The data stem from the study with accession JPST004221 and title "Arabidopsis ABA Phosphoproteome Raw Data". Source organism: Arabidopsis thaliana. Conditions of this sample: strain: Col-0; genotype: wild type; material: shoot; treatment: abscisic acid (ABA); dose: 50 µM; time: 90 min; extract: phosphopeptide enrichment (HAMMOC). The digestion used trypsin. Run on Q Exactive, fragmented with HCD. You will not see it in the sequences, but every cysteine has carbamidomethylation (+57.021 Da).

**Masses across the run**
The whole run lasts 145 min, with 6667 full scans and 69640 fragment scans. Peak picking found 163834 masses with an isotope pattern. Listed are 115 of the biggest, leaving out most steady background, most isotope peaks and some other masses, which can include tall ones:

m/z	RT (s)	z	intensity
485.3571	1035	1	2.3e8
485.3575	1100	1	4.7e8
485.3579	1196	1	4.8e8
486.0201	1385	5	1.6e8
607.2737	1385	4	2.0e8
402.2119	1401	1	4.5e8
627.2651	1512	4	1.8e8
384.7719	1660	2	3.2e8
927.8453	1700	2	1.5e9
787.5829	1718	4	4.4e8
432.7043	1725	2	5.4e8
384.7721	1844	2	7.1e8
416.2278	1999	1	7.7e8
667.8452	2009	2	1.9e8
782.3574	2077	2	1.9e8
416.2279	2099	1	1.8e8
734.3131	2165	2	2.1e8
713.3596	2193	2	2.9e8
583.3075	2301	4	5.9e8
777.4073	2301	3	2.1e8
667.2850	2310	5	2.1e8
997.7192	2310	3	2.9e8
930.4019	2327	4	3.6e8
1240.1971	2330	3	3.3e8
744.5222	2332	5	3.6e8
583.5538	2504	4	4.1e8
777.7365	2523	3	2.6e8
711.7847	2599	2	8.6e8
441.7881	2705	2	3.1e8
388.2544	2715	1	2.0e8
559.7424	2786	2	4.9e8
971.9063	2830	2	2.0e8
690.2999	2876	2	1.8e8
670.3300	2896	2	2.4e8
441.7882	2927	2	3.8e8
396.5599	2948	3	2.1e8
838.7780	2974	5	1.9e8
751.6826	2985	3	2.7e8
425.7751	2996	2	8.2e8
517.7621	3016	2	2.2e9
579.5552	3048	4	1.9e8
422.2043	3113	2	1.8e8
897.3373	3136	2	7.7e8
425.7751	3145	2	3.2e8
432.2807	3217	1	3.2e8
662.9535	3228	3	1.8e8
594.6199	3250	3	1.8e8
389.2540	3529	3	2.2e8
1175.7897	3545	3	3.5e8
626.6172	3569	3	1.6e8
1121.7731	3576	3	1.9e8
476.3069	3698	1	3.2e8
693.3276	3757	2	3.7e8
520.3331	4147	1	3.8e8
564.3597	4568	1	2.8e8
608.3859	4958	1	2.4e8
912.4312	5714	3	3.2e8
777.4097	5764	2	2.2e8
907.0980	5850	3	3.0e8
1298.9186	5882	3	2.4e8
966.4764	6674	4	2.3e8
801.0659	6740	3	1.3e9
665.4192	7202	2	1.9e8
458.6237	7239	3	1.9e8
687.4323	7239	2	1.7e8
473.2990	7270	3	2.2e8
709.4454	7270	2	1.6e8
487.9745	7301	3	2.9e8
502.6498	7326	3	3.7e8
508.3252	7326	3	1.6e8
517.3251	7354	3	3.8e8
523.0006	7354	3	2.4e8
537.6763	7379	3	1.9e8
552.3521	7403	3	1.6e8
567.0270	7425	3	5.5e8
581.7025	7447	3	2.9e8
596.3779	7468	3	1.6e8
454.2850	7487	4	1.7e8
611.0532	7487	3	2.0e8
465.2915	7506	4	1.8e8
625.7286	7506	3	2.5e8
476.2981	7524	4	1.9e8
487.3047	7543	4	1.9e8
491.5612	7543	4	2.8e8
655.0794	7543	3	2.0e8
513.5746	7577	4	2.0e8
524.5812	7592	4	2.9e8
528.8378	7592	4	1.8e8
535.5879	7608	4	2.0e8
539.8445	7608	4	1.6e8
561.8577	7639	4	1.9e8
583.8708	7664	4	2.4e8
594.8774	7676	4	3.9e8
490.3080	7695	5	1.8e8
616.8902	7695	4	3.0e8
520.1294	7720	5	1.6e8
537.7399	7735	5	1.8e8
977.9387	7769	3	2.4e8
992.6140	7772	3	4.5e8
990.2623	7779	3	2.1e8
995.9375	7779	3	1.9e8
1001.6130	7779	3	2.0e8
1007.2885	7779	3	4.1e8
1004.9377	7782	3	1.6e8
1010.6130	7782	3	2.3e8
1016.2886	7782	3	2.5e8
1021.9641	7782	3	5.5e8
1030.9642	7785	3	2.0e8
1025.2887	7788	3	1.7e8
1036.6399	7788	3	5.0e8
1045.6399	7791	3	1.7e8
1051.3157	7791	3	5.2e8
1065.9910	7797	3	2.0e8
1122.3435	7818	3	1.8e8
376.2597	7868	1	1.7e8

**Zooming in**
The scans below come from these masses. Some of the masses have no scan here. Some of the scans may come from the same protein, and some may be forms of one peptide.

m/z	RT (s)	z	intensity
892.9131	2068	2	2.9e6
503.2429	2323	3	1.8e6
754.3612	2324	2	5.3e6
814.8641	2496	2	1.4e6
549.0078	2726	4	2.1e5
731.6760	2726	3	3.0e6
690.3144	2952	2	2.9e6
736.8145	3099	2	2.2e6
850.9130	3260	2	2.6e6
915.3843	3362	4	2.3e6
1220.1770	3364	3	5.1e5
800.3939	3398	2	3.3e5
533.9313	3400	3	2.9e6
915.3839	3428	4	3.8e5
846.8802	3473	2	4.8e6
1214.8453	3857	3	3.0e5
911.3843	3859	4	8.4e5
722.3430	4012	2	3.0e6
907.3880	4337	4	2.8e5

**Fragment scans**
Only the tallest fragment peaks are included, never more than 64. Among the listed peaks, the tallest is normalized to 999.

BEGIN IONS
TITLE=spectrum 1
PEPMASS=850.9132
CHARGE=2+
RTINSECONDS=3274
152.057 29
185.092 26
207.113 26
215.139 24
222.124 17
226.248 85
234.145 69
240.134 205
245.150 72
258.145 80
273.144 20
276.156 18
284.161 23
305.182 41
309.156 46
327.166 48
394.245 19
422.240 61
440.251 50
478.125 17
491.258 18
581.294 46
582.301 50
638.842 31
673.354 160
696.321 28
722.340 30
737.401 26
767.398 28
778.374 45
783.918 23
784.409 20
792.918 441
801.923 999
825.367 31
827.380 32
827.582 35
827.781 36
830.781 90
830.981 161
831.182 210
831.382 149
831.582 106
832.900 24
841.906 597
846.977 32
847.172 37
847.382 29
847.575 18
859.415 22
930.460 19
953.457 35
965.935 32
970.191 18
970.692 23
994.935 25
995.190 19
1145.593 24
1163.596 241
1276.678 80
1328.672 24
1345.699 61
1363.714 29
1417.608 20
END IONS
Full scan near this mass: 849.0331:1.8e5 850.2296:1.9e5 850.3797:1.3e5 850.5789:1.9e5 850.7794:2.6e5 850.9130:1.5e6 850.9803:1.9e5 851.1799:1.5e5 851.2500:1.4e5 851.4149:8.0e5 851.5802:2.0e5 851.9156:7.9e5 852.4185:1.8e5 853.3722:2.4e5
Plausible peptides:
1. EKS[Phospho]LPLKEDFEASK	99%
Labelled peaks: y2 = 234.145, y3 = 305.182, y5 = 581.294, y6 = 696.321, y7 = 825.367, y8 = 953.457, y10 = 1163.596, y10 2+ = 582.301, y11 = 1276.678, y11 2+ = 638.842, y12 2+ = 722.340, b2 = 258.145, y10-H2O = 1145.593, y12-H3PO4 = 1345.699, y12-H3PO4 2+ = 673.354, y13-H3PO4 2+ = 737.401, b2-H2O = 240.134, b3-H3PO4 = 327.166, b4-H3PO4 = 440.251, precursor-H3PO4 2+ = 801.923, precursor-H2O 2+ = 841.906

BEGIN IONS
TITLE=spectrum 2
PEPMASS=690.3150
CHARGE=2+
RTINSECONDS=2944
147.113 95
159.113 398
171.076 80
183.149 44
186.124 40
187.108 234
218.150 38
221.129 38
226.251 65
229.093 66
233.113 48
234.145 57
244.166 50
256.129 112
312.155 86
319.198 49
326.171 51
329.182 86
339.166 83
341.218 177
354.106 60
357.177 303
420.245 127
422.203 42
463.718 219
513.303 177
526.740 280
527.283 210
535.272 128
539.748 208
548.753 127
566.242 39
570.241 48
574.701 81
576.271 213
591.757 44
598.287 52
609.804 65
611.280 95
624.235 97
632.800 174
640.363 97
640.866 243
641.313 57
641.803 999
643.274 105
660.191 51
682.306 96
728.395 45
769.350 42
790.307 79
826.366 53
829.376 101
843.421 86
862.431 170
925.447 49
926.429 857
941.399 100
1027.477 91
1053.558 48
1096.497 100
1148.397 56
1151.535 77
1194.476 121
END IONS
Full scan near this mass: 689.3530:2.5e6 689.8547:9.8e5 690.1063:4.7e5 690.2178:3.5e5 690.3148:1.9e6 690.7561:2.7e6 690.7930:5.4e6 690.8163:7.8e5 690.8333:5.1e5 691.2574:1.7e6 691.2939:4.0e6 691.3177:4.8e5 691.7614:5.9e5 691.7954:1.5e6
Plausible peptides:
1. GGNPLDSQPS[Phospho]ISK	80%
2. GGNPLDSQPSIS[Phospho]K	20%
Labelled peaks under the best match: y1 = 147.113, y2 = 234.145, y5 = 611.280, y7 = 826.366, y8 = 941.399, y10 = 1151.535, y10 2+ = 576.271, b3 = 229.093, b8 = 769.350, y5-H3PO4 = 513.303, y7-H3PO4 = 728.395, y8-H3PO4 = 843.421, y10-H3PO4 = 1053.558, y10-H3PO4 2+ = 527.283, b5-NH3 = 422.203

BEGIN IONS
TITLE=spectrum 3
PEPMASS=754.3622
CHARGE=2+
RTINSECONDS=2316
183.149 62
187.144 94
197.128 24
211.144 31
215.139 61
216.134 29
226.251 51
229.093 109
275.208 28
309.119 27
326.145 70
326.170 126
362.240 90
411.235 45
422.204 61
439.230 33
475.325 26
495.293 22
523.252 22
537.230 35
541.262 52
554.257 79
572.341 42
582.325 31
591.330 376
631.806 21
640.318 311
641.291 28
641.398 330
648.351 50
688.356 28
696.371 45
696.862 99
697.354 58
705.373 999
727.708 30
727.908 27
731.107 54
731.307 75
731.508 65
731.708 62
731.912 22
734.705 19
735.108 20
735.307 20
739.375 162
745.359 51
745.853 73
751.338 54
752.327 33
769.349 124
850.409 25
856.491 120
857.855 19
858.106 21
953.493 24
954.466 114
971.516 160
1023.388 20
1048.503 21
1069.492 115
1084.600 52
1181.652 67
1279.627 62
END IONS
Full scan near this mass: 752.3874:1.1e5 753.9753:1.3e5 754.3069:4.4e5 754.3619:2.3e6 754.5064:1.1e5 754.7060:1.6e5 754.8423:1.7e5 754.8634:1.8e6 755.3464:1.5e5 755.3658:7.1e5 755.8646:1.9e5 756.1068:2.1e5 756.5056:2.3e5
Plausible peptides:
1. GGNPLDSQPS[Phospho]ISKK	99%
Labelled peaks: y2 = 275.208, y3 = 362.240, y4 = 475.325, y6 = 739.375, y8 = 954.466, y9 = 1069.492, y11 = 1279.627, y11 2+ = 640.318, b3 = 229.093, b4 = 326.145, b5 = 439.230, b6 = 554.257, b7 = 641.291, b8 = 769.349, y6-H3PO4 = 641.398, y7-NH3 = 850.409, y8-H3PO4 = 856.491, y9-H3PO4 = 971.516, y10-H3PO4 = 1084.600, y11-H3PO4 = 1181.652, y11-H3PO4 2+ = 591.330, y11-NH3 2+ = 631.806, y12-H3PO4 2+ = 648.351, b4-NH3 = 309.119, b5-NH3 = 422.204, b6-NH3 = 537.230, b8-H2O = 751.338, b8-NH3 = 752.327, b11-H3PO4 = 1048.503, a5 = 411.235, precursor-H3PO4 2+ = 705.373, precursor-H2O 2+ = 745.359, precursor-NH3 2+ = 745.853, int(PL-CO) = 183.149, int(PL) = 211.144, int(SK) = 216.134, int(PLD) = 326.170, int(PLDSQ) = 541.262

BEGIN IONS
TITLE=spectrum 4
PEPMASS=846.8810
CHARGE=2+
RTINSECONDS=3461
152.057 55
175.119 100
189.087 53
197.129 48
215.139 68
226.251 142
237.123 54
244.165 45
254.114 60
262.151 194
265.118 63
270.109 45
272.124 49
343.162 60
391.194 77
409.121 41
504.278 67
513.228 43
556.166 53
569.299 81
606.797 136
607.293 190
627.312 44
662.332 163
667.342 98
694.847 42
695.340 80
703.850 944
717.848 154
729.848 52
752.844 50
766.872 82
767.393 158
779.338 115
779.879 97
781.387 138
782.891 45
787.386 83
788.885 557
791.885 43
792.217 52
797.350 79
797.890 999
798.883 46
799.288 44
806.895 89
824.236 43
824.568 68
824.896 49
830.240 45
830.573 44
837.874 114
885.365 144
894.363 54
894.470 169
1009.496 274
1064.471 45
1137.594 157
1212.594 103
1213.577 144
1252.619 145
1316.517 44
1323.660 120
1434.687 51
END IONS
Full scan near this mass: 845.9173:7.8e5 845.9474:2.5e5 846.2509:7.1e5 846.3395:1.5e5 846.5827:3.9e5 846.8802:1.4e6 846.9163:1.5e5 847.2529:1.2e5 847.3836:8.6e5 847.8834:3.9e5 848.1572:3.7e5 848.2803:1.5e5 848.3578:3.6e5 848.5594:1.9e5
Plausible peptides:
1. TST[Phospho]ADKDLNYLESR	99%
Labelled peaks: y1 = 175.119, y2 = 262.151, y3 = 391.194, y4 = 504.278, y5 = 667.342, y6 = 781.387, y7 = 894.470, y8 = 1009.496, y9 = 1137.594, y9 2+ = 569.299, y10 = 1252.619, y11 = 1323.660, y11 2+ = 662.332, y12 2+ = 752.844, b2 = 189.087, b5 = 556.166, b7 = 799.288, y12-H3PO4 2+ = 703.850, b3-H3PO4 = 272.124, b4-H3PO4 = 343.162, b8-H2O = 894.363, precursor-H3PO4 2+ = 797.890, precursor-H2O 2+ = 837.874

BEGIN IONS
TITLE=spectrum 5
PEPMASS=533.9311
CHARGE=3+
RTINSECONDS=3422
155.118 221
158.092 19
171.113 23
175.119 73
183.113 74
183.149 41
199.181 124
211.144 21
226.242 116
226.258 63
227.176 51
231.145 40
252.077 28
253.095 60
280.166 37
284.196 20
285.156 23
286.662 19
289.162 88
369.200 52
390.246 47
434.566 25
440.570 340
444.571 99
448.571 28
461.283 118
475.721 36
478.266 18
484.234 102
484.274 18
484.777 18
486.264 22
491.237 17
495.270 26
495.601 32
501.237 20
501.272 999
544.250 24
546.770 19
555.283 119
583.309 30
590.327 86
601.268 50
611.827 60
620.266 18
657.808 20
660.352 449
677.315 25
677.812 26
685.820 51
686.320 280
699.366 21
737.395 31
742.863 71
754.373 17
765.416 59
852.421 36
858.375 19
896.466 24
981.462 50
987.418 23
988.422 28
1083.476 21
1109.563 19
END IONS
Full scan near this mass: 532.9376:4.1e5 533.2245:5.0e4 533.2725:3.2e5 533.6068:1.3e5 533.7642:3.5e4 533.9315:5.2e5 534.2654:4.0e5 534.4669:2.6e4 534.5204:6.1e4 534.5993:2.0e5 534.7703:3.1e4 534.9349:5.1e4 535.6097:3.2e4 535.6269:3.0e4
Plausible peptides:
1. S[Phospho]LPLKEDFEASKR	99%
Labelled peaks: y1 = 175.119, y3 = 390.246, y4 = 461.283, y4 2+ = 231.145, y5 = 590.327, y6 = 737.395, y6 2+ = 369.200, y7 = 852.421, y8 = 981.462, y8 2+ = 491.237, y9 = 1109.563, y9 2+ = 555.283, y10 2+ = 611.827, y11 2+ = 660.352, y11 3+ = 440.570, y12 3+ = 478.266, y1-NH3 = 158.092, y5-H2O 2+ = 286.662, y9-NH3 2+ = 546.770, b2-H3PO4 = 183.113, b3-H3PO4 = 280.166, b7-H3PO4 = 765.416, a2 = 253.095, precursor-H3PO4 3+ = 501.272, int(LP-CO) = 183.149, int(LP) = 211.144, int(PLKED) = 583.309

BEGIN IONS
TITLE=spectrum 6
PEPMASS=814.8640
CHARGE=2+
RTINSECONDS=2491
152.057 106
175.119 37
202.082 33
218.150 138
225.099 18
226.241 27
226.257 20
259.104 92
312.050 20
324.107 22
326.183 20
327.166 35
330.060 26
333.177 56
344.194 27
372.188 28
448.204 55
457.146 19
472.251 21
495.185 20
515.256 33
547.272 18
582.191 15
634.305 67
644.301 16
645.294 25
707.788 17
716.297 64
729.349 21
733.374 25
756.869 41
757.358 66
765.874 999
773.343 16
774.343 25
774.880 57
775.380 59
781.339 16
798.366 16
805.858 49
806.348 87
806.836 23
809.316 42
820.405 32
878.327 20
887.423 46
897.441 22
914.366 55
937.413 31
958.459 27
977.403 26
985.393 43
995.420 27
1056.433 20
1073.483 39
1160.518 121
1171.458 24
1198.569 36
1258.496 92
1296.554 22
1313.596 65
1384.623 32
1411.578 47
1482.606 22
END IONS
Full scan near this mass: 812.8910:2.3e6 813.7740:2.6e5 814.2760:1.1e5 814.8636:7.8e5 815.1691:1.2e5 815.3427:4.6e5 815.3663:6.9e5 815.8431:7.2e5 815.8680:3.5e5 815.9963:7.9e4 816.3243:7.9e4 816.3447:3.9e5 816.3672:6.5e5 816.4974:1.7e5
Plausible peptides:
1. RS[Phospho]EENLSVSVDDAK	99%
Labelled peaks: y2 = 218.150, y3 = 333.177, y4 = 448.204, y5 = 547.272, y6 = 634.305, y7 = 733.374, y8 = 820.405, b2 = 324.107, b4 = 582.191, b6 = 809.316, b8 = 995.420, b11 = 1296.554, b12 = 1411.578, b13 = 1482.606, y12-H2O 2+ = 644.301, b8-H3PO4 = 897.441, b8-H2O = 977.403, b11-H3PO4 = 1198.569, b12-H3PO4 = 1313.596, b13-H3PO4 = 1384.623, precursor-H3PO4 2+ = 765.874, precursor-H2O 2+ = 805.858, precursor-NH3 2+ = 806.348

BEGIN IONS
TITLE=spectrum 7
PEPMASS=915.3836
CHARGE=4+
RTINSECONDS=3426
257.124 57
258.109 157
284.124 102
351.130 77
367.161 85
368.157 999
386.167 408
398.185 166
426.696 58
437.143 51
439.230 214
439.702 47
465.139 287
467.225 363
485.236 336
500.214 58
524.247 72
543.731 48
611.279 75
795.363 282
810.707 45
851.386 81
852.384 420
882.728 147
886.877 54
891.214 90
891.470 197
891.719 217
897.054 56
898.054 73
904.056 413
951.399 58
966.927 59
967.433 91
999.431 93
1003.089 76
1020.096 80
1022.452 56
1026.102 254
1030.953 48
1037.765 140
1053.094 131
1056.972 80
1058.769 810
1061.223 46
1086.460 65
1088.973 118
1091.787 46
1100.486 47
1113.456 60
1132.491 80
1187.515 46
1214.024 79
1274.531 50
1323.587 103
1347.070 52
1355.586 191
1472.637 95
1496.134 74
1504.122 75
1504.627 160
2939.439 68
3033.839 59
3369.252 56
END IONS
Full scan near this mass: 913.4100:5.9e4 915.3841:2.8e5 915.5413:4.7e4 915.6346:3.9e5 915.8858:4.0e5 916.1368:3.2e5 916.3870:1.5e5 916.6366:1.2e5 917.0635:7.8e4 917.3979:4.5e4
Plausible peptides:
1. EQQVPS[Phospho]AEPGEYSPM[Oxidation]PHHSSLSTSM[Oxidation]GPSSYEGR	98%
Labelled peaks: y4 = 524.247, y5 = 611.279, y7 = 795.363, y7 2+ = 398.185, y8 = 852.384, y8 2+ = 426.696, y9 = 999.431, y9 2+ = 500.214, y10 = 1086.460, y10 2+ = 543.731, y12 = 1274.531, y18 2+ = 966.927, y20 2+ = 1088.973, y21 2+ = 1132.491, y22 2+ = 1214.024, y25 2+ = 1355.586, y25 3+ = 904.056, y29 3+ = 1058.769, y30 3+ = 1091.787, b2 = 258.109, b3 = 386.167, b4 = 485.236, y10-CH4SO = 1022.452, y20-CH4SO 2+ = 1056.972, y21-CH4SO 2+ = 1100.486, y25-CH4SO 2+ = 1323.587, y25-NH3 2+ = 1347.070, b3-H2O = 368.157, b4-H2O = 467.225, b8-H3PO4 = 851.386, int(QQ) = 257.124, int(EPG) = 284.124, int(PS[Phospho]AE) = 465.139, y18 2+ isotope = 967.433

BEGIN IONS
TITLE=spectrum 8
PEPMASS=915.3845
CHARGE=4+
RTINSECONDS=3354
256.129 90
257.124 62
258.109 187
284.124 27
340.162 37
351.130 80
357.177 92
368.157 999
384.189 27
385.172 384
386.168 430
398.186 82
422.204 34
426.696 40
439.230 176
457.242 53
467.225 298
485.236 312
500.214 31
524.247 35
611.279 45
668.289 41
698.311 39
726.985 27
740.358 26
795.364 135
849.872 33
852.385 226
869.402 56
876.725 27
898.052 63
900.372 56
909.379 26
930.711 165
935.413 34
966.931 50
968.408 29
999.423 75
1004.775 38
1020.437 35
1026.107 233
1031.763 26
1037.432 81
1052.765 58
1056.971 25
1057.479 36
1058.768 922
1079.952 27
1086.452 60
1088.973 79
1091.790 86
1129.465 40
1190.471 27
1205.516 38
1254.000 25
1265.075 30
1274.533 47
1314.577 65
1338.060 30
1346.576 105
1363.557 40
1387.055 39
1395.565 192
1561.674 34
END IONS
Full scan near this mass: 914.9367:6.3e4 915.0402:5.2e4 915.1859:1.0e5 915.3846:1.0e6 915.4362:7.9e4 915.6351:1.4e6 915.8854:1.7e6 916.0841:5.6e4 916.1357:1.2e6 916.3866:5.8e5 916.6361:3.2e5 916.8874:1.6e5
The same precursor as scan 7. A modification may sit on another residue here, which would move the fragments between the two sites. The peaks in common include that scan's y9, y9 2+, y10, y12, y18 2+, y20 2+, y29 3+ and y30 3+.
Plausible peptides:
1. EQQVPSAEPGEYS[Phospho]PM[Oxidation]PHHSSLSTSM[Oxidation]GPSSYEGR	98%
Labelled peaks: y4 = 524.247, y5 = 611.279, y6 = 698.311, y7 = 795.364, y7 2+ = 398.186, y8 = 852.385, y8 2+ = 426.696, y9 = 999.423, y9 2+ = 500.214, y10 = 1086.452, y12 = 1274.533, y15 = 1561.674, y16 2+ = 849.872, y18 2+ = 966.931, y20 2+ = 1088.973, y22 2+ = 1254.000, y25 2+ = 1395.565, y25 3+ = 930.711, y29 3+ = 1058.768, y30 3+ = 1091.790, b2 = 258.109, b3 = 386.168, b4 = 485.236, b7 = 740.358, b8 = 869.402, y20-CH4SO 2+ = 1056.971, y25-H3PO4 2+ = 1346.576, y25-CH4SO 2+ = 1363.557, y25-NH3 2+ = 1387.055, b3-H2O = 368.157, b4-H2O = 467.225, a4 = 457.242, int(PSA) = 256.129, int(QQ) = 257.124, int(EPG) = 284.124, int(PSAE) = 385.172, y20-CH4SO 2+ isotope = 1057.479

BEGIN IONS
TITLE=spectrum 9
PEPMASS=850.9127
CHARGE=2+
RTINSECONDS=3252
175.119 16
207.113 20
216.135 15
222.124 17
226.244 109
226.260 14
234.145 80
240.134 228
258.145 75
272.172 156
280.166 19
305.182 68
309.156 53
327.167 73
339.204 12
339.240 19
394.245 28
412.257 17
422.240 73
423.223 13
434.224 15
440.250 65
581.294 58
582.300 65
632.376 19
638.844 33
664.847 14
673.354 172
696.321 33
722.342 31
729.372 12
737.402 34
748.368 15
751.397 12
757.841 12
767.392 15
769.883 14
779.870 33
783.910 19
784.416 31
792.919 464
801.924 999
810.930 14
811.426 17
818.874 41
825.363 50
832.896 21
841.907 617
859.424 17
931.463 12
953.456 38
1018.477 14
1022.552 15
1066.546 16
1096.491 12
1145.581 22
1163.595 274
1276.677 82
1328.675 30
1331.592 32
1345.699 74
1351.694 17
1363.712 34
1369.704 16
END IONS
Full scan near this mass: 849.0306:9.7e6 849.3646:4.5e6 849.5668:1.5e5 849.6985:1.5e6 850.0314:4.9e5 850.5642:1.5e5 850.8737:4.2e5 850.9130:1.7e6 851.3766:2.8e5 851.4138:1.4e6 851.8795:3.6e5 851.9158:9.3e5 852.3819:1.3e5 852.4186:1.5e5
Same precursor as scan 1 and at about the same time. The peaks in common include scan 1's y6, y7, y8, y10, y10 2+, y11, y11 2+ and y12 2+.
Plausible peptides:
1. EKS[Phospho]LPLKEDFEASK	99%
Labelled peaks: y2 = 234.145, y3 = 305.182, y4 = 434.224, y5 = 581.294, y6 = 696.321, y7 = 825.363, y8 = 953.456, y9 = 1066.546, y10 = 1163.595, y10 2+ = 582.300, y11 = 1276.677, y11 2+ = 638.844, y12 2+ = 722.342, b2 = 258.145, b6 = 748.368, y2-H2O = 216.135, y10-H2O = 1145.581, y12-H3PO4 = 1345.699, y12-H3PO4 2+ = 673.354, y13-H3PO4 2+ = 737.402, b2-H2O = 240.134, b3-H3PO4 = 327.167, b4-H3PO4 = 440.250, b9-H3PO4 = 1022.552, b12-H3PO4 = 1369.704, precursor-H3PO4 2+ = 801.924, precursor-H2O 2+ = 841.907, int(PLK) = 339.240

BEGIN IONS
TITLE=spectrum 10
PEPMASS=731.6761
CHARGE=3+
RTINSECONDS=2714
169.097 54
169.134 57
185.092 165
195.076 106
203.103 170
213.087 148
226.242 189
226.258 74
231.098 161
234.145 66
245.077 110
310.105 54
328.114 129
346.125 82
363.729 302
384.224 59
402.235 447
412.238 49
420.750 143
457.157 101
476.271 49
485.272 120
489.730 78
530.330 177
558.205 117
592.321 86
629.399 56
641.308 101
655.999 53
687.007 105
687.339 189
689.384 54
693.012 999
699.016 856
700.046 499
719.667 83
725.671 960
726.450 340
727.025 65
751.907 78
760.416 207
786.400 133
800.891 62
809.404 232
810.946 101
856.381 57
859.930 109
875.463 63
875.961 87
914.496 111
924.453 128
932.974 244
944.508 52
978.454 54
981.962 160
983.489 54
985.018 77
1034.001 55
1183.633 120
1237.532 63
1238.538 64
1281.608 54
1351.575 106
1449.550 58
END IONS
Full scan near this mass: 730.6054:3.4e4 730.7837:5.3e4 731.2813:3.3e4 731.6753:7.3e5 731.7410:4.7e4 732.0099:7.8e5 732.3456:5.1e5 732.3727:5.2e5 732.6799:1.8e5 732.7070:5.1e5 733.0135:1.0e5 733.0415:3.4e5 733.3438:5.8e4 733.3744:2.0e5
Plausible peptides:
1. ETDETPRIS[Phospho]DENPVKPASK	98%
Labelled peaks: y2 = 234.145, y4 = 402.235, y5 = 530.330, y6 = 629.399, y7 = 726.450, y7 2+ = 363.729, y8 2+ = 420.750, y9 2+ = 485.272, y14 2+ = 809.404, y15 2+ = 859.930, y16 2+ = 924.453, y17 2+ = 981.962, b2 = 231.098, b3 = 346.125, y4-H2O = 384.224, y8-NH3 2+ = 412.238, y9-H2O 2+ = 476.271, y14-H3PO4 2+ = 760.416, y14-NH3 2+ = 800.891, y15-H3PO4 2+ = 810.946, y16-H3PO4 2+ = 875.463, y17-H3PO4 2+ = 932.974, y18-H3PO4 2+ = 983.489, b2-H2O = 213.087, b3-H2O = 328.114, b4-H2O = 457.157, b5-H2O = 558.205, b12-H2O = 1449.550, a2 = 203.103, precursor-H3PO4 3+ = 699.016, precursor-H2O 3+ = 725.671, int(PA) = 169.097, int(DE) = 245.077, y16-H3PO4 2+ isotope = 875.961

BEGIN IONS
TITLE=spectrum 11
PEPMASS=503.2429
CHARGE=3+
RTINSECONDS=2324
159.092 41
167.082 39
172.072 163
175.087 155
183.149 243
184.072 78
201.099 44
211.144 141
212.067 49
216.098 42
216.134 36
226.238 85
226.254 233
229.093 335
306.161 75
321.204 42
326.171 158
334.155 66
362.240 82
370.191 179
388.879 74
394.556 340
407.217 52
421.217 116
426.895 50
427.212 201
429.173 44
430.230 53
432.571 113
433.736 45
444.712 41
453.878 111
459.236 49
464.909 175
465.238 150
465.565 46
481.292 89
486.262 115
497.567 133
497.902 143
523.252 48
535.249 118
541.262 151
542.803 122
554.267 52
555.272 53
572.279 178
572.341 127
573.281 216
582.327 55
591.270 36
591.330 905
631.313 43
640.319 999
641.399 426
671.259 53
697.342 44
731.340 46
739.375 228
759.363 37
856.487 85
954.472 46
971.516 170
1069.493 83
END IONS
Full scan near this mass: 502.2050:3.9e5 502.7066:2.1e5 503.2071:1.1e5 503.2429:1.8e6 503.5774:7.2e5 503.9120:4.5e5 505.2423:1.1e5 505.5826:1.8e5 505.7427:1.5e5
Same neutral mass as scan 3, at another charge and at about the same time. Recurring here: scan 3's b3, y3, y6, y8, y9 and y11 2+.
Plausible peptides:
1. GGNPLDSQPS[Phospho]ISKK	85%
2. GGNPLDSQPSIS[Phospho]KK	15%
Labelled peaks under the best match: y3 = 362.240, y6 = 739.375, y6 2+ = 370.191, y8 = 954.472, y9 = 1069.493, y9 2+ = 535.249, y11 2+ = 640.319, y11 3+ = 427.212, y12 2+ = 697.342, b3 = 229.093, y6-H3PO4 = 641.399, y6-H3PO4 2+ = 321.204, y8-H3PO4 = 856.487, y9-H3PO4 = 971.516, y9-H3PO4 2+ = 486.262, y10-H3PO4 2+ = 542.803, y11-H3PO4 2+ = 591.330, y11-H2O 2+ = 631.313, b3-NH3 = 212.067, b5-H2O = 421.217, a3 = 201.099, precursor-NH3 3+ = 497.567, int(GN) = 172.072, int(PL-CO) = 183.149, int(PL) = 211.144, int(SQ) = 216.098, int(SK) = 216.134, int(PLD) = 326.171, int(PLDSQ) = 541.262, precursor-NH3 3+ isotope = 497.902

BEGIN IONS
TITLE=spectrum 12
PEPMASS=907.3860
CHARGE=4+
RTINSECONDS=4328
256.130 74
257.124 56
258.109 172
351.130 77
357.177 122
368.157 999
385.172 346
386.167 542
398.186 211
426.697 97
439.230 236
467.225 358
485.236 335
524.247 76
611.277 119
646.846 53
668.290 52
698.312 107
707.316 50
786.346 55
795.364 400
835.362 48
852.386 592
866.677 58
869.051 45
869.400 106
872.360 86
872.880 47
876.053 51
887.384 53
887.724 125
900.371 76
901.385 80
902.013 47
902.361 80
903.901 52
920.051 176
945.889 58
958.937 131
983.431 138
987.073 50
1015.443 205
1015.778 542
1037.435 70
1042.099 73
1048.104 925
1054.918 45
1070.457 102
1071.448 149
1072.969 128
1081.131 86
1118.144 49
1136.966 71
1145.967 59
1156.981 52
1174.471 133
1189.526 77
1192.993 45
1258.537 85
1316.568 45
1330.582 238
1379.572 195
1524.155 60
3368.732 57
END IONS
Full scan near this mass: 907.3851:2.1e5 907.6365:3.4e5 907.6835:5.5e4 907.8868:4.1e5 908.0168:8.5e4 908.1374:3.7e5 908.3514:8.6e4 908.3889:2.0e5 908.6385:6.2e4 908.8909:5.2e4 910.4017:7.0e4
Relative to scan 7, this peptide measures about 31.99 Da lighter. Recurring here: that scan's b3, b4, y4, y5, y7, y7 2+, y8 and y8 2+. Moved by the same mass, divided by the ion's charge: scan 7's y20 2+ to 1072.969, y29 3+ to 1048.104, y30 3+ to 1081.131.
Plausible peptides:
1. EQQVPSAEPGEYS[Phospho]PMPHHSSLSTSMGPSSYEGR	85%
Labelled peaks: y4 = 524.247, y5 = 611.277, y6 = 698.312, y7 = 795.364, y7 2+ = 398.186, y8 = 852.386, y8 2+ = 426.697, y9 = 983.431, y10 = 1070.457, y12 = 1258.537, y18 2+ = 958.937, y20 2+ = 1072.969, y25 2+ = 1379.572, y25 3+ = 920.051, y29 3+ = 1048.104, y30 3+ = 1081.131, b2 = 258.109, b3 = 386.167, b4 = 485.236, b8 = 869.400, y8-NH3 = 835.362, y19-H2O 2+ = 1015.443, y25-H3PO4 2+ = 1330.582, b3-H2O = 368.157, b4-H2O = 467.225, int(PSA) = 256.130, int(QQ) = 257.124, int(PSAE) = 385.172

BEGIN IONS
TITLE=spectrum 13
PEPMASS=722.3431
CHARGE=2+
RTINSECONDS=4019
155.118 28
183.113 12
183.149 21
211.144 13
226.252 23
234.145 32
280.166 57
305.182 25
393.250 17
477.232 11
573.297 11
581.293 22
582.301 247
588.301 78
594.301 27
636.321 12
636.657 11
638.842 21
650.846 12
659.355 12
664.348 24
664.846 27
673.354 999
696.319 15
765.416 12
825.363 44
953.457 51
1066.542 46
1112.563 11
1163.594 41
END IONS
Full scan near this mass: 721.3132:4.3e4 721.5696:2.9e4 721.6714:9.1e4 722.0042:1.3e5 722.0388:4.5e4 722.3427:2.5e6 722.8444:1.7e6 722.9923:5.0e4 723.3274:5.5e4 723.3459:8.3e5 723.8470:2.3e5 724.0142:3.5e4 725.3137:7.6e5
Relative to scan 5, this peptide measures about 156.10 Da lighter. Moved by the same mass: that scan's y3 to 234.145 (y2 here), y4 to 305.182 (y3 here), y6 to 581.293 (y5 here), y7 to 696.319 (y6 here), y8 to 825.363 (y7 here).
Plausible peptides:
1. S[Phospho]LPLKEDFEASK	99%
Labelled peaks: y2 = 234.145, y3 = 305.182, y5 = 581.293, y6 = 696.319, y7 = 825.363, y8 = 953.457, y8 2+ = 477.232, y9 = 1066.542, y10 = 1163.594, y10 2+ = 582.301, y11 2+ = 638.842, y10-H2O 2+ = 573.297, b2-H3PO4 = 183.113, b3-H3PO4 = 280.166, b4-H3PO4 = 393.250, b7-H3PO4 = 765.416, b10-H3PO4 = 1112.563, precursor-H3PO4 2+ = 673.354, int(LP-CO) = 183.149, int(LP) = 211.144

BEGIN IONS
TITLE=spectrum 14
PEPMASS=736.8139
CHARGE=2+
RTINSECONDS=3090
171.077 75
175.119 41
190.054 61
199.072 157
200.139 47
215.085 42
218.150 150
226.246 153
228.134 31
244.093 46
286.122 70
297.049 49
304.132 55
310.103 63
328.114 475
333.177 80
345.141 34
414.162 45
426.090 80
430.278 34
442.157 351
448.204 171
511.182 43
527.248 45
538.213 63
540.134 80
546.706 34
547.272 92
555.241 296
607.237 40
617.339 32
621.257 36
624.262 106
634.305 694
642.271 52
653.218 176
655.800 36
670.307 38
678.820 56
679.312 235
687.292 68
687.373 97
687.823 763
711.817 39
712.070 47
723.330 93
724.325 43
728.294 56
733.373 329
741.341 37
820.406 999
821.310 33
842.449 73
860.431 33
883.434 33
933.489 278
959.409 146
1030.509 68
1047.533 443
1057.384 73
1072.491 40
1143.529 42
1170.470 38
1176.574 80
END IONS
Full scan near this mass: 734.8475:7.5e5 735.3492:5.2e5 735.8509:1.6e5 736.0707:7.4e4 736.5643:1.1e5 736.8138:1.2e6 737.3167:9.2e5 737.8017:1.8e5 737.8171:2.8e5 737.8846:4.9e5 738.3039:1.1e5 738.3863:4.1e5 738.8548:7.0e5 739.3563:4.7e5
Relative to scan 6, the neutral mass is about 156.10 Da lighter. Shared peaks include scan 6's y2, y3, y4, y5, y6, y7 and y8. Moved by the same mass: that scan's b4 to 426.090 (b3 here), b6 to 653.218 (b5 here).
Plausible peptides:
1. S[Phospho]EENLSVSVDDAK	99%
Labelled peaks: y2 = 218.150, y3 = 333.177, y4 = 448.204, y5 = 547.272, y6 = 634.305, y7 = 733.373, y8 = 820.406, y9 = 933.489, y10 = 1047.533, y11 = 1176.574, b2 = 297.049, b3 = 426.090, b4 = 540.134, b5 = 653.218, y2-H2O = 200.139, y10-NH3 = 1030.509, b2-H3PO4 = 199.072, b3-H3PO4 = 328.114, b4-H3PO4 = 442.157, b5-H3PO4 = 555.241, b6-H3PO4 = 642.271, b7-H3PO4 = 741.341, b7-H2O = 821.310, precursor-H3PO4 2+ = 687.823, precursor-NH3 2+ = 728.294, int(NL) = 228.134, int(EN) = 244.093

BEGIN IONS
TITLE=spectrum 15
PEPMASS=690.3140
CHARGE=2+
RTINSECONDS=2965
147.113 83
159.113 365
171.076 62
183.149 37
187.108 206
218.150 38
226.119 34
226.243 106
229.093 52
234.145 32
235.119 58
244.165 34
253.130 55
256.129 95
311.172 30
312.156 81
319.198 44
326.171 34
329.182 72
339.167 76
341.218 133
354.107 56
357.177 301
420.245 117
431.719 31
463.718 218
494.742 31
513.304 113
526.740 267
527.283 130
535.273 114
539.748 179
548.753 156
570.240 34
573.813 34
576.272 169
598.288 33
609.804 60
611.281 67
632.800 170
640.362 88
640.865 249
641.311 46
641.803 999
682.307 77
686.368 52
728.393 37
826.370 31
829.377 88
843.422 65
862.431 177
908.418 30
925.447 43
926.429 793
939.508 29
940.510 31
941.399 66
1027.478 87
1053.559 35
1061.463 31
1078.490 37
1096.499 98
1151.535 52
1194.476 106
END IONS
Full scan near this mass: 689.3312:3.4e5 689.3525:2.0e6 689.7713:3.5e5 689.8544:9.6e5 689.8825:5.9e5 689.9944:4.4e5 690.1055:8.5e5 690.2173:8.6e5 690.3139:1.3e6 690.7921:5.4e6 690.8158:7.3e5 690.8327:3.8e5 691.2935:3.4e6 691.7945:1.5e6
Compared with scan 11, the neutral mass is about 128.09 Da lighter. Shared peaks include scan 11's b3. Moved by the same mass, divided by the ion's charge: scan 11's y3 to 234.145 (y2 here), y6 to 611.281 (y5 here), y8 to 826.370 (y7 here), y9 to 941.399 (y8 here), y11 2+ to 576.272 (y10 2+ here).
Plausible peptides:
1. GGNPLDSQPS[Phospho]ISK	75%
2. GGNPLDSQPSIS[Phospho]K	15%
Labelled peaks under the best match: y1 = 147.113, y2 = 234.145, y5 = 611.281, y7 = 826.370, y8 = 941.399, y10 = 1151.535, y10 2+ = 576.272, b3 = 229.093, y5-H3PO4 = 513.304, y7-H3PO4 = 728.393, y8-H3PO4 = 843.422, y10-H3PO4 = 1053.559, y10-H3PO4 2+ = 527.283

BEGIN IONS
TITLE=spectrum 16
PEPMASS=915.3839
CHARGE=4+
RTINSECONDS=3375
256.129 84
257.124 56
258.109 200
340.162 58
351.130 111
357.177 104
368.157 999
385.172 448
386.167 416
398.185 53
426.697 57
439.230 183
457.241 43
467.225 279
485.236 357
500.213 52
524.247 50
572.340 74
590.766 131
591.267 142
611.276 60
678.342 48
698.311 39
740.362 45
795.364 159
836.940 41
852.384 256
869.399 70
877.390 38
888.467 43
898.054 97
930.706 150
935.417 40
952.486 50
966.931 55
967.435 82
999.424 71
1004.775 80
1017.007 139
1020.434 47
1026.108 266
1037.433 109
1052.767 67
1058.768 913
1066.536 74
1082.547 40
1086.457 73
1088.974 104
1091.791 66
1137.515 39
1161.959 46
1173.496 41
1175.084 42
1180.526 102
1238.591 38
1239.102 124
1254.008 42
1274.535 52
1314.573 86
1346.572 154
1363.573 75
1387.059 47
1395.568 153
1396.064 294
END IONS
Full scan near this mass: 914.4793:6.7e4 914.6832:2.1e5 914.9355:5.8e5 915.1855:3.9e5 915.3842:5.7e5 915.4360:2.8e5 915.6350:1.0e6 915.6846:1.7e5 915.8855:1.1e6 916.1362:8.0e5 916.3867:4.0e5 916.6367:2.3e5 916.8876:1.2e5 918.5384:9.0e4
The same precursor as scan 7. A modification may sit on another residue here, which would move the fragments between the two sites. The peaks in common include that scan's y9, y9 2+, y10, y12, y18 2+, y20 2+, y29 3+ and y30 3+.
Plausible peptides:
1. EQQVPSAEPGEYS[Phospho]PM[Oxidation]PHHSSLSTSM[Oxidation]GPSSYEGR	98%
Labelled peaks: y4 = 524.247, y5 = 611.276, y6 = 698.311, y7 = 795.364, y7 2+ = 398.185, y8 = 852.384, y8 2+ = 426.697, y9 = 999.424, y9 2+ = 500.213, y10 = 1086.457, y12 = 1274.535, y18 2+ = 966.931, y20 2+ = 1088.974, y22 2+ = 1254.008, y25 2+ = 1395.568, y25 3+ = 930.706, y29 3+ = 1058.768, y30 3+ = 1091.791, b2 = 258.109, b3 = 386.167, b4 = 485.236, b7 = 740.362, b8 = 869.399, y9-CH4SO = 935.417, y25-H3PO4 2+ = 1346.572, y25-CH4SO 2+ = 1363.573, y25-NH3 2+ = 1387.059, b3-H2O = 368.157, b4-H2O = 467.225, a4 = 457.241, int(PSA) = 256.129, int(QQ) = 257.124, int(PSAE) = 385.172, y18 2+ isotope = 967.435, y25 2+ isotope = 1396.064

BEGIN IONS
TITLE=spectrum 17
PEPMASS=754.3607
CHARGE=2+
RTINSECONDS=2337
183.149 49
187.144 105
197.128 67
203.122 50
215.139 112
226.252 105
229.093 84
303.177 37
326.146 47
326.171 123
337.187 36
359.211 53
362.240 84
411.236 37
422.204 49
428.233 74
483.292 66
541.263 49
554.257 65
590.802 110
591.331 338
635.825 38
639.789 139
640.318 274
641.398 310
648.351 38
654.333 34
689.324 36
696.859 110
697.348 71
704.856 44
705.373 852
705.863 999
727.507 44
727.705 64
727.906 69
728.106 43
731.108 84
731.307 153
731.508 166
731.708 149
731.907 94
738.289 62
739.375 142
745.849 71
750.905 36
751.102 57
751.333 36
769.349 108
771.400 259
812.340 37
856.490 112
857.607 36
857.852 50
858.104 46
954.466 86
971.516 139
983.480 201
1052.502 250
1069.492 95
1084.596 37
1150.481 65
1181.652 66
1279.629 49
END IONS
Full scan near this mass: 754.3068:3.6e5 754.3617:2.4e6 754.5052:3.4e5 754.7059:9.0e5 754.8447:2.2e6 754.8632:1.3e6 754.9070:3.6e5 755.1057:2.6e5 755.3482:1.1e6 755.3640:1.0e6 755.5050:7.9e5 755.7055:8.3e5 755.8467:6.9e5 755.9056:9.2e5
Same neutral mass as scan 11, in a different charge state and at about the same time. Recurring here: scan 11's b3, y3, y6, y8, y9 and y11 2+.
Plausible peptides:
1. GGNPLDSQPS[Phospho]ISKK	90%
2. GGNPLDSQPSIS[Phospho]KK	5%
Labelled peaks under the best match: y3 = 362.240, y6 = 739.375, y8 = 954.466, y9 = 1069.492, y11 = 1279.629, y11 2+ = 640.318, b3 = 229.093, b4 = 326.146, b6 = 554.257, b8 = 769.349, y6-H3PO4 = 641.398, y8-H3PO4 = 856.490, y9-H3PO4 = 971.516, y10-H3PO4 = 1084.596, y11-H3PO4 = 1181.652, y11-H3PO4 2+ = 591.331, y12-H3PO4 2+ = 648.351, b5-NH3 = 422.204, b8-H2O = 751.333, precursor-H3PO4 2+ = 705.373, precursor-NH3 2+ = 745.849, int(PLD) = 326.171, int(PLDSQ) = 541.263

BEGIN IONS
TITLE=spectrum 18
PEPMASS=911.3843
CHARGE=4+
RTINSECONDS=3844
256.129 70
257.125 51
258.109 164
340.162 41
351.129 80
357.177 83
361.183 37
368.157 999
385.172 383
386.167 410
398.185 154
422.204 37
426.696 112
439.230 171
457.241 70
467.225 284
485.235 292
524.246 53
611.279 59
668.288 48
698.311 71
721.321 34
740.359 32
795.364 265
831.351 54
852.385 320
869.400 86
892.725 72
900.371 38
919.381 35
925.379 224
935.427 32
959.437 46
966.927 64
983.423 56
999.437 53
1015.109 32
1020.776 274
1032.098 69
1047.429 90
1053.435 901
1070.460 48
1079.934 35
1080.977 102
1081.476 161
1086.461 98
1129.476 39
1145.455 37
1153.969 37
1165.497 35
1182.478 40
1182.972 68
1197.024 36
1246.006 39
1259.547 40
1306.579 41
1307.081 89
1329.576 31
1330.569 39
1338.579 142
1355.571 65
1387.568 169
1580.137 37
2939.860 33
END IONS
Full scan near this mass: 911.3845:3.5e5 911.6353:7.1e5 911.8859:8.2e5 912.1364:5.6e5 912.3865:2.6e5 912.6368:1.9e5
Relative to scan 7, this peptide measures about 16.00 Da lighter. Shared peaks include scan 7's y4, y5, y7, y7 2+, y8, y8 2+, y10 and y18 2+. Shifted by that mass, divided by the ion's charge: scan 7's y20 2+ to 1080.977, y29 3+ to 1053.435.
Plausible peptides:
1. EQQVPSAEPGEYS[Phospho]PMPHHSSLSTSM[Oxidation]GPSSYEGR	60%
2. EQQVPSAEPGEYS[Phospho]PM[Oxidation]PHHSSLSTSMGPSSYEGR	35%
Labelled peaks under the best match: y3 = 361.183, y4 = 524.246, y5 = 611.279, y6 = 698.311, y7 = 795.364, y7 2+ = 398.185, y8 = 852.385, y8 2+ = 426.696, y10 = 1086.461, y18 2+ = 966.927, y20 2+ = 1080.977, y22 2+ = 1246.006, y25 2+ = 1387.568, y25 3+ = 925.379, y29 3+ = 1053.435, b2 = 258.109, b3 = 386.167, b4 = 485.235, b7 = 740.359, b8 = 869.400, y9-CH4SO = 935.427, y22-H3PO4 2+ = 1197.024, y25-H3PO4 2+ = 1338.579, y25-CH4SO 2+ = 1355.571, b3-H2O = 368.157, b4-H2O = 467.225, a4 = 457.241, int(PSA) = 256.129, int(QQ) = 257.125, int(PSAE) = 385.172, y20 2+ isotope = 1081.476

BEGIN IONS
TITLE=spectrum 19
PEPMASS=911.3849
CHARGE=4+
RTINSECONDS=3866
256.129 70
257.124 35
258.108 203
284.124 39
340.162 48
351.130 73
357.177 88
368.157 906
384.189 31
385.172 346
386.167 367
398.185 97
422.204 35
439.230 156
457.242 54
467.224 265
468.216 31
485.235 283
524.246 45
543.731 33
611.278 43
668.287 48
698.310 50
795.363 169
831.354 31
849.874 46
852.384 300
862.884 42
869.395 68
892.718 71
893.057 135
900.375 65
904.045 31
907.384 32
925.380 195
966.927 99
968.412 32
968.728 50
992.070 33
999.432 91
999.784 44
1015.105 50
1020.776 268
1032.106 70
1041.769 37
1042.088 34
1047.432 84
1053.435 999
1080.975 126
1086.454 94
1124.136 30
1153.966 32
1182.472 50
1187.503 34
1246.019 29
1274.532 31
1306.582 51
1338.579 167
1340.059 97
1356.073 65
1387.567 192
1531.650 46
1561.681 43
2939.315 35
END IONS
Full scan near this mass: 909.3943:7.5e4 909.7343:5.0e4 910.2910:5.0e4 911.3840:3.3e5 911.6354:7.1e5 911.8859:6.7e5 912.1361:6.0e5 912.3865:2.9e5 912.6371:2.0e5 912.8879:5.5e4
Compared with scan 7, the neutral mass is about 15.99 Da lighter. Recurring here: scan 7's y5, y7, y7 2+, y8, y10, y10 2+, y12 and y18 2+. Moved by the same mass, divided by the ion's charge: scan 7's y20 2+ to 1080.975, y29 3+ to 1053.435.
Plausible peptides:
1. EQQVPSAEPGEYS[Phospho]PMPHHSSLSTSM[Oxidation]GPSSYEGR	95%
Labelled peaks: y4 = 524.246, y5 = 611.278, y6 = 698.310, y7 = 795.363, y7 2+ = 398.185, y8 = 852.384, y10 = 1086.454, y10 2+ = 543.731, y11 = 1187.503, y12 = 1274.532, y15 = 1561.681, y16 2+ = 849.874, y18 2+ = 966.927, y20 2+ = 1080.975, y25 2+ = 1387.567, y25 3+ = 925.380, y27 3+ = 992.070, y29 3+ = 1053.435, b2 = 258.108, b3 = 386.167, b4 = 485.235, b8 = 869.395, y25-H3PO4 2+ = 1338.579, b3-H2O = 368.157, b4-H2O = 467.224, a4 = 457.242, int(PSA) = 256.129, int(QQ) = 257.124, int(EPG) = 284.124, int(PSAE) = 385.172

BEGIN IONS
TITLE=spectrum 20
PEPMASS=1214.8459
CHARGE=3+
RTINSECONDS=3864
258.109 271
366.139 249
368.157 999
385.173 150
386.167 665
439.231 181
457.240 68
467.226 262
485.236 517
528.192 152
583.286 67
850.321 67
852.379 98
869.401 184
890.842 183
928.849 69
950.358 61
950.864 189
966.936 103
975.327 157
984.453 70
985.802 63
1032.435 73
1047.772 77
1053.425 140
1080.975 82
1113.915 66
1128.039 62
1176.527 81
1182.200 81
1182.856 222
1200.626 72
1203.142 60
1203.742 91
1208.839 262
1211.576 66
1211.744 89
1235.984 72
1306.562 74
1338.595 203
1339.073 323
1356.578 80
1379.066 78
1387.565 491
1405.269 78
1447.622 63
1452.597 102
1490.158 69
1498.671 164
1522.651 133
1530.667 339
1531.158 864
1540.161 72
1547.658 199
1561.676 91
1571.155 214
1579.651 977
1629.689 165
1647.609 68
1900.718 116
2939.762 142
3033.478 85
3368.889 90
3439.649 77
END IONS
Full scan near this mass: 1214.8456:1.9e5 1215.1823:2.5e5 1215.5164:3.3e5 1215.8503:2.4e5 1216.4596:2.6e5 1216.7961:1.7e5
Same neutral mass as scan 19, in a different charge state and at about the same time. Recurring here: that scan's b3, b4, b8, y8, y15, y18 2+, y20 2+ and y25 2+.
Plausible peptides:
1. EQQVPSAEPGEYS[Phospho]PMPHHSSLSTSM[Oxidation]GPSSYEGR	90%
Labelled peaks: y8 = 852.379, y15 = 1561.676, y18 2+ = 966.936, y20 2+ = 1080.975, y25 2+ = 1387.565, b2 = 258.109, b3 = 386.167, b4 = 485.236, b8 = 869.401, y29-H3PO4 2+ = 1530.667, b3-H2O = 368.157, b4-H2O = 467.226, a4 = 457.240, precursor-H2O 3+ = 1208.839, int(PSAE) = 385.173, y29-H3PO4 2+ isotope = 1531.158

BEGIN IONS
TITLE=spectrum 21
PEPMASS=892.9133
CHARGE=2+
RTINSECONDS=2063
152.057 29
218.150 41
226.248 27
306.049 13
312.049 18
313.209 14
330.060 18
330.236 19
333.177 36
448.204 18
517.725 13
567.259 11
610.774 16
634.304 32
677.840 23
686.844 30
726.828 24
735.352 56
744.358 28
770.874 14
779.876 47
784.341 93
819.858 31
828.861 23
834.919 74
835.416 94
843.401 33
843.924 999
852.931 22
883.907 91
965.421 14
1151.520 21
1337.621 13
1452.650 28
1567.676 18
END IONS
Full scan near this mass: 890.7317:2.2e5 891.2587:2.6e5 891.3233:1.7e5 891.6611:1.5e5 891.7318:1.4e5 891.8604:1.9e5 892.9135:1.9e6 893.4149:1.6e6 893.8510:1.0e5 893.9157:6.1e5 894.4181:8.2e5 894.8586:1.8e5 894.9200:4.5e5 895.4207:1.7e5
Against scan 6, the neutral mass is about 156.10 Da heavier. The peaks in common include scan 6's y2, y3, y4 and y6. Moved by the same mass: scan 6's b6 to 965.421 (b7 here), b8 to 1151.520 (b9 here), b11 to 1452.650 (b12 here), b12 to 1567.676 (b13 here).
Plausible peptides:
1. RRS[Phospho]EENLSVSVDDAK	90%
2. RRSEENLS[Phospho]VSVDDAK	5%
Labelled peaks under the best match: y2 = 218.150, y3 = 333.177, y4 = 448.204, y6 = 634.304, b2 = 313.209, b7 = 965.421, b9 = 1151.520, b11 = 1337.621, b12 = 1452.650, b12 2+ = 726.828, b13 = 1567.676, b13 2+ = 784.341, b14 2+ = 819.858, b8-H2O 2+ = 517.725, b9-H2O 2+ = 567.259, b10-H2O 2+ = 610.774, b12-H3PO4 2+ = 677.840, b13-H3PO4 2+ = 735.352, b14-H3PO4 2+ = 770.874, precursor-H3PO4 2+ = 843.924, precursor-H2O 2+ = 883.907

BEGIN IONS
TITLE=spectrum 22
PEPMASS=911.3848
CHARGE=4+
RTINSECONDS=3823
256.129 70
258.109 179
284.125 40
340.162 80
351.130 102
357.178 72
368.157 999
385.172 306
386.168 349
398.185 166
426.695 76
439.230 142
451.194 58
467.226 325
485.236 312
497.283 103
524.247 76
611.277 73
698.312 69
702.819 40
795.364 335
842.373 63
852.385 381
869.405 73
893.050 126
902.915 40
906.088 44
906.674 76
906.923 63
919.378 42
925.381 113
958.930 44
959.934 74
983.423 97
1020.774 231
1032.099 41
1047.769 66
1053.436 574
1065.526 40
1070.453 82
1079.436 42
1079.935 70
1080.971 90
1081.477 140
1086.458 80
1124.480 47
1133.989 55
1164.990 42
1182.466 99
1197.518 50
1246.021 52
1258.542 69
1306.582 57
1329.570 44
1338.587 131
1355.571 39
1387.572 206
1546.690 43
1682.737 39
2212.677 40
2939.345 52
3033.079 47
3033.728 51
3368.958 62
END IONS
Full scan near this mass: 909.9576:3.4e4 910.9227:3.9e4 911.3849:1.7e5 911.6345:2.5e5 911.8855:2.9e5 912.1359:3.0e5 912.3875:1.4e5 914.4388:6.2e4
The same precursor as scan 19. A modification may sit on another residue here, which would move the fragments between the two sites. Shared peaks include scan 19's y6, y7, y7 2+, y8, y20 2+, y25 2+, y25 3+ and y29 3+.
Plausible peptides:
1. EQQVPSAEPGEYS[Phospho]PM[Oxidation]PHHSSLSTSMGPSSYEGR	80%
2. EQQVPSAEPGEY[Phospho]SPM[Oxidation]PHHSSLSTSMGPSSYEGR	15%
Labelled peaks under the best match: y4 = 524.247, y5 = 611.277, y6 = 698.312, y7 = 795.364, y7 2+ = 398.185, y8 = 852.385, y8 2+ = 426.695, y9 = 983.423, y10 = 1070.453, y12 = 1258.542, y16 = 1682.737, y18 2+ = 958.930, y20 2+ = 1080.971, y22 2+ = 1246.021, y25 2+ = 1387.572, y25 3+ = 925.381, y29 3+ = 1053.436, y30 3+ = 1086.458, b2 = 258.109, b3 = 386.168, b4 = 485.236, b8 = 869.405, y25-H3PO4 2+ = 1338.587, y25-CH4SO 2+ = 1355.571, b3-H2O = 368.157, b4-H2O = 467.226, int(PSA) = 256.129, int(EPG) = 284.125, int(PSAE) = 385.172, y20 2+ isotope = 1081.477

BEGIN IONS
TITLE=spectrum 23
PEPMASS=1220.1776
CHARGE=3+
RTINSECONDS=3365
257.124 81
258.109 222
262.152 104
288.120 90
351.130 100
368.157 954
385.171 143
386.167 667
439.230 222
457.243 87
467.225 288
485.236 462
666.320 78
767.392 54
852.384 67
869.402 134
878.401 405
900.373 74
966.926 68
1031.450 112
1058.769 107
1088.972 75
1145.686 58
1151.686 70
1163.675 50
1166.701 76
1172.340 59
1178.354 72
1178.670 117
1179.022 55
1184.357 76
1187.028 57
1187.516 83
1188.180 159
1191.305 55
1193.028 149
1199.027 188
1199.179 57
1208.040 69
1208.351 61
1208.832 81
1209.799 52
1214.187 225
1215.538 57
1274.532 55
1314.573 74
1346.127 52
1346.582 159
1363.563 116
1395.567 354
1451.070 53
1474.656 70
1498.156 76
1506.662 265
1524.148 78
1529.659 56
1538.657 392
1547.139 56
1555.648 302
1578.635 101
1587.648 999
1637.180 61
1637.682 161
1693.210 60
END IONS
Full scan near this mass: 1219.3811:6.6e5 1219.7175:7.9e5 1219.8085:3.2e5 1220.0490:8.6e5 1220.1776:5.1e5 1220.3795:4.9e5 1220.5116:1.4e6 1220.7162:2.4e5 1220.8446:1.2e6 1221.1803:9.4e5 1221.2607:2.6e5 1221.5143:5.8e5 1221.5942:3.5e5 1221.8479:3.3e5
Same neutral mass as scan 8, at another charge and at about the same time. Shared peaks include scan 8's b3, b4, b8, y8, y12, y18 2+, y20 2+ and y25 2+.
Plausible peptides:
1. EQQVPSAEPGEYS[Phospho]PM[Oxidation]PHHSSLSTSM[Oxidation]GPSSYEGR	90%
Labelled peaks: y8 = 852.384, y12 = 1274.532, y14 = 1474.656, y18 2+ = 966.926, y20 2+ = 1088.972, y25 2+ = 1395.567, y29 2+ = 1587.648, y30 2+ = 1637.180, b2 = 258.109, b3 = 386.167, b4 = 485.236, b8 = 869.402, y19-H2O 2+ = 1031.450, y25-H3PO4 2+ = 1346.582, y25-CH4SO 2+ = 1363.563, y26-H2O 2+ = 1451.070, y29-H3PO4 2+ = 1538.657, y29-CH4SO 2+ = 1555.648, y29-H2O 2+ = 1578.635, b3-H2O = 368.157, b4-H2O = 467.225, a4 = 457.243, int(QQ) = 257.124, int(SAE) = 288.120, int(PSAE) = 385.171, y30 2+ isotope = 1637.682

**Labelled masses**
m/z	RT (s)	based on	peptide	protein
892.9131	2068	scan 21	RRS[Phospho]EENLSVSVDDAK (site uncertain)	THO2
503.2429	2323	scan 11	GGNPLDSQPS[Phospho]ISKK (site uncertain)	THO2
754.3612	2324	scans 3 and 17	GGNPLDSQPS[Phospho]ISKK	THO2
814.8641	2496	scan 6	RS[Phospho]EENLSVSVDDAK	THO2
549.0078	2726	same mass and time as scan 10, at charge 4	ETDETPRIS[Phospho]DENPVKPASK	THO2
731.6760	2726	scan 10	ETDETPRIS[Phospho]DENPVKPASK	THO2
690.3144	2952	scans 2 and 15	GGNPLDSQPS[Phospho]ISK (site uncertain)	THO2
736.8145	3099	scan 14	S[Phospho]EENLSVSVDDAK	THO2
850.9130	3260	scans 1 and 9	EKS[Phospho]LPLKEDFEASK	THO2
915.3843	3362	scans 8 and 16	EQQVPSAEPGEYS[Phospho]PM[Oxidation]PHHSSLSTSM[Oxidation]GPSSYEGR	THO2
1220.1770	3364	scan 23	EQQVPSAEPGEYS[Phospho]PM[Oxidation]PHHSSLSTSM[Oxidation]GPSSYEGR	THO2
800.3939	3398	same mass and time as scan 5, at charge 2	S[Phospho]LPLKEDFEASKR	THO2
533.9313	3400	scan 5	S[Phospho]LPLKEDFEASKR	THO2
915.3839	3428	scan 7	EQQVPS[Phospho]AEPGEYSPM[Oxidation]PHHSSLSTSM[Oxidation]GPSSYEGR	THO2
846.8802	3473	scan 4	TST[Phospho]ADKDLNYLESR	THO2
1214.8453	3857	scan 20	EQQVPSAEPGEYS[Phospho]PMPHHSSLSTSM[Oxidation]GPSSYEGR	THO2
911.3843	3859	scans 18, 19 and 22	EQQVPSAEPGEYS[Phospho]PMPHHSSLSTSM[Oxidation]GPSSYEGR	THO2
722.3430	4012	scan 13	S[Phospho]LPLKEDFEASK	THO2
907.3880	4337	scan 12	EQQVPSAEPGEYS[Phospho]PMPHHSSLSTSMGPSSYEGR	THO2

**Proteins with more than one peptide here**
- Scans 1, 2, 3, 4, 5, 6, 7, 8, 9, 10, 11, 12, 13, 14, 15, 16, 17, 18, 19, 20, 21, 22 and 23: 11 peptides of THO complex subunit 2 (THO2, F4IAT2). These scans cover residues 1299-1312, 1318-1336, 1374-1387, 1644-1658, 1694-1708 and 1714-1746 of its 1823 residues.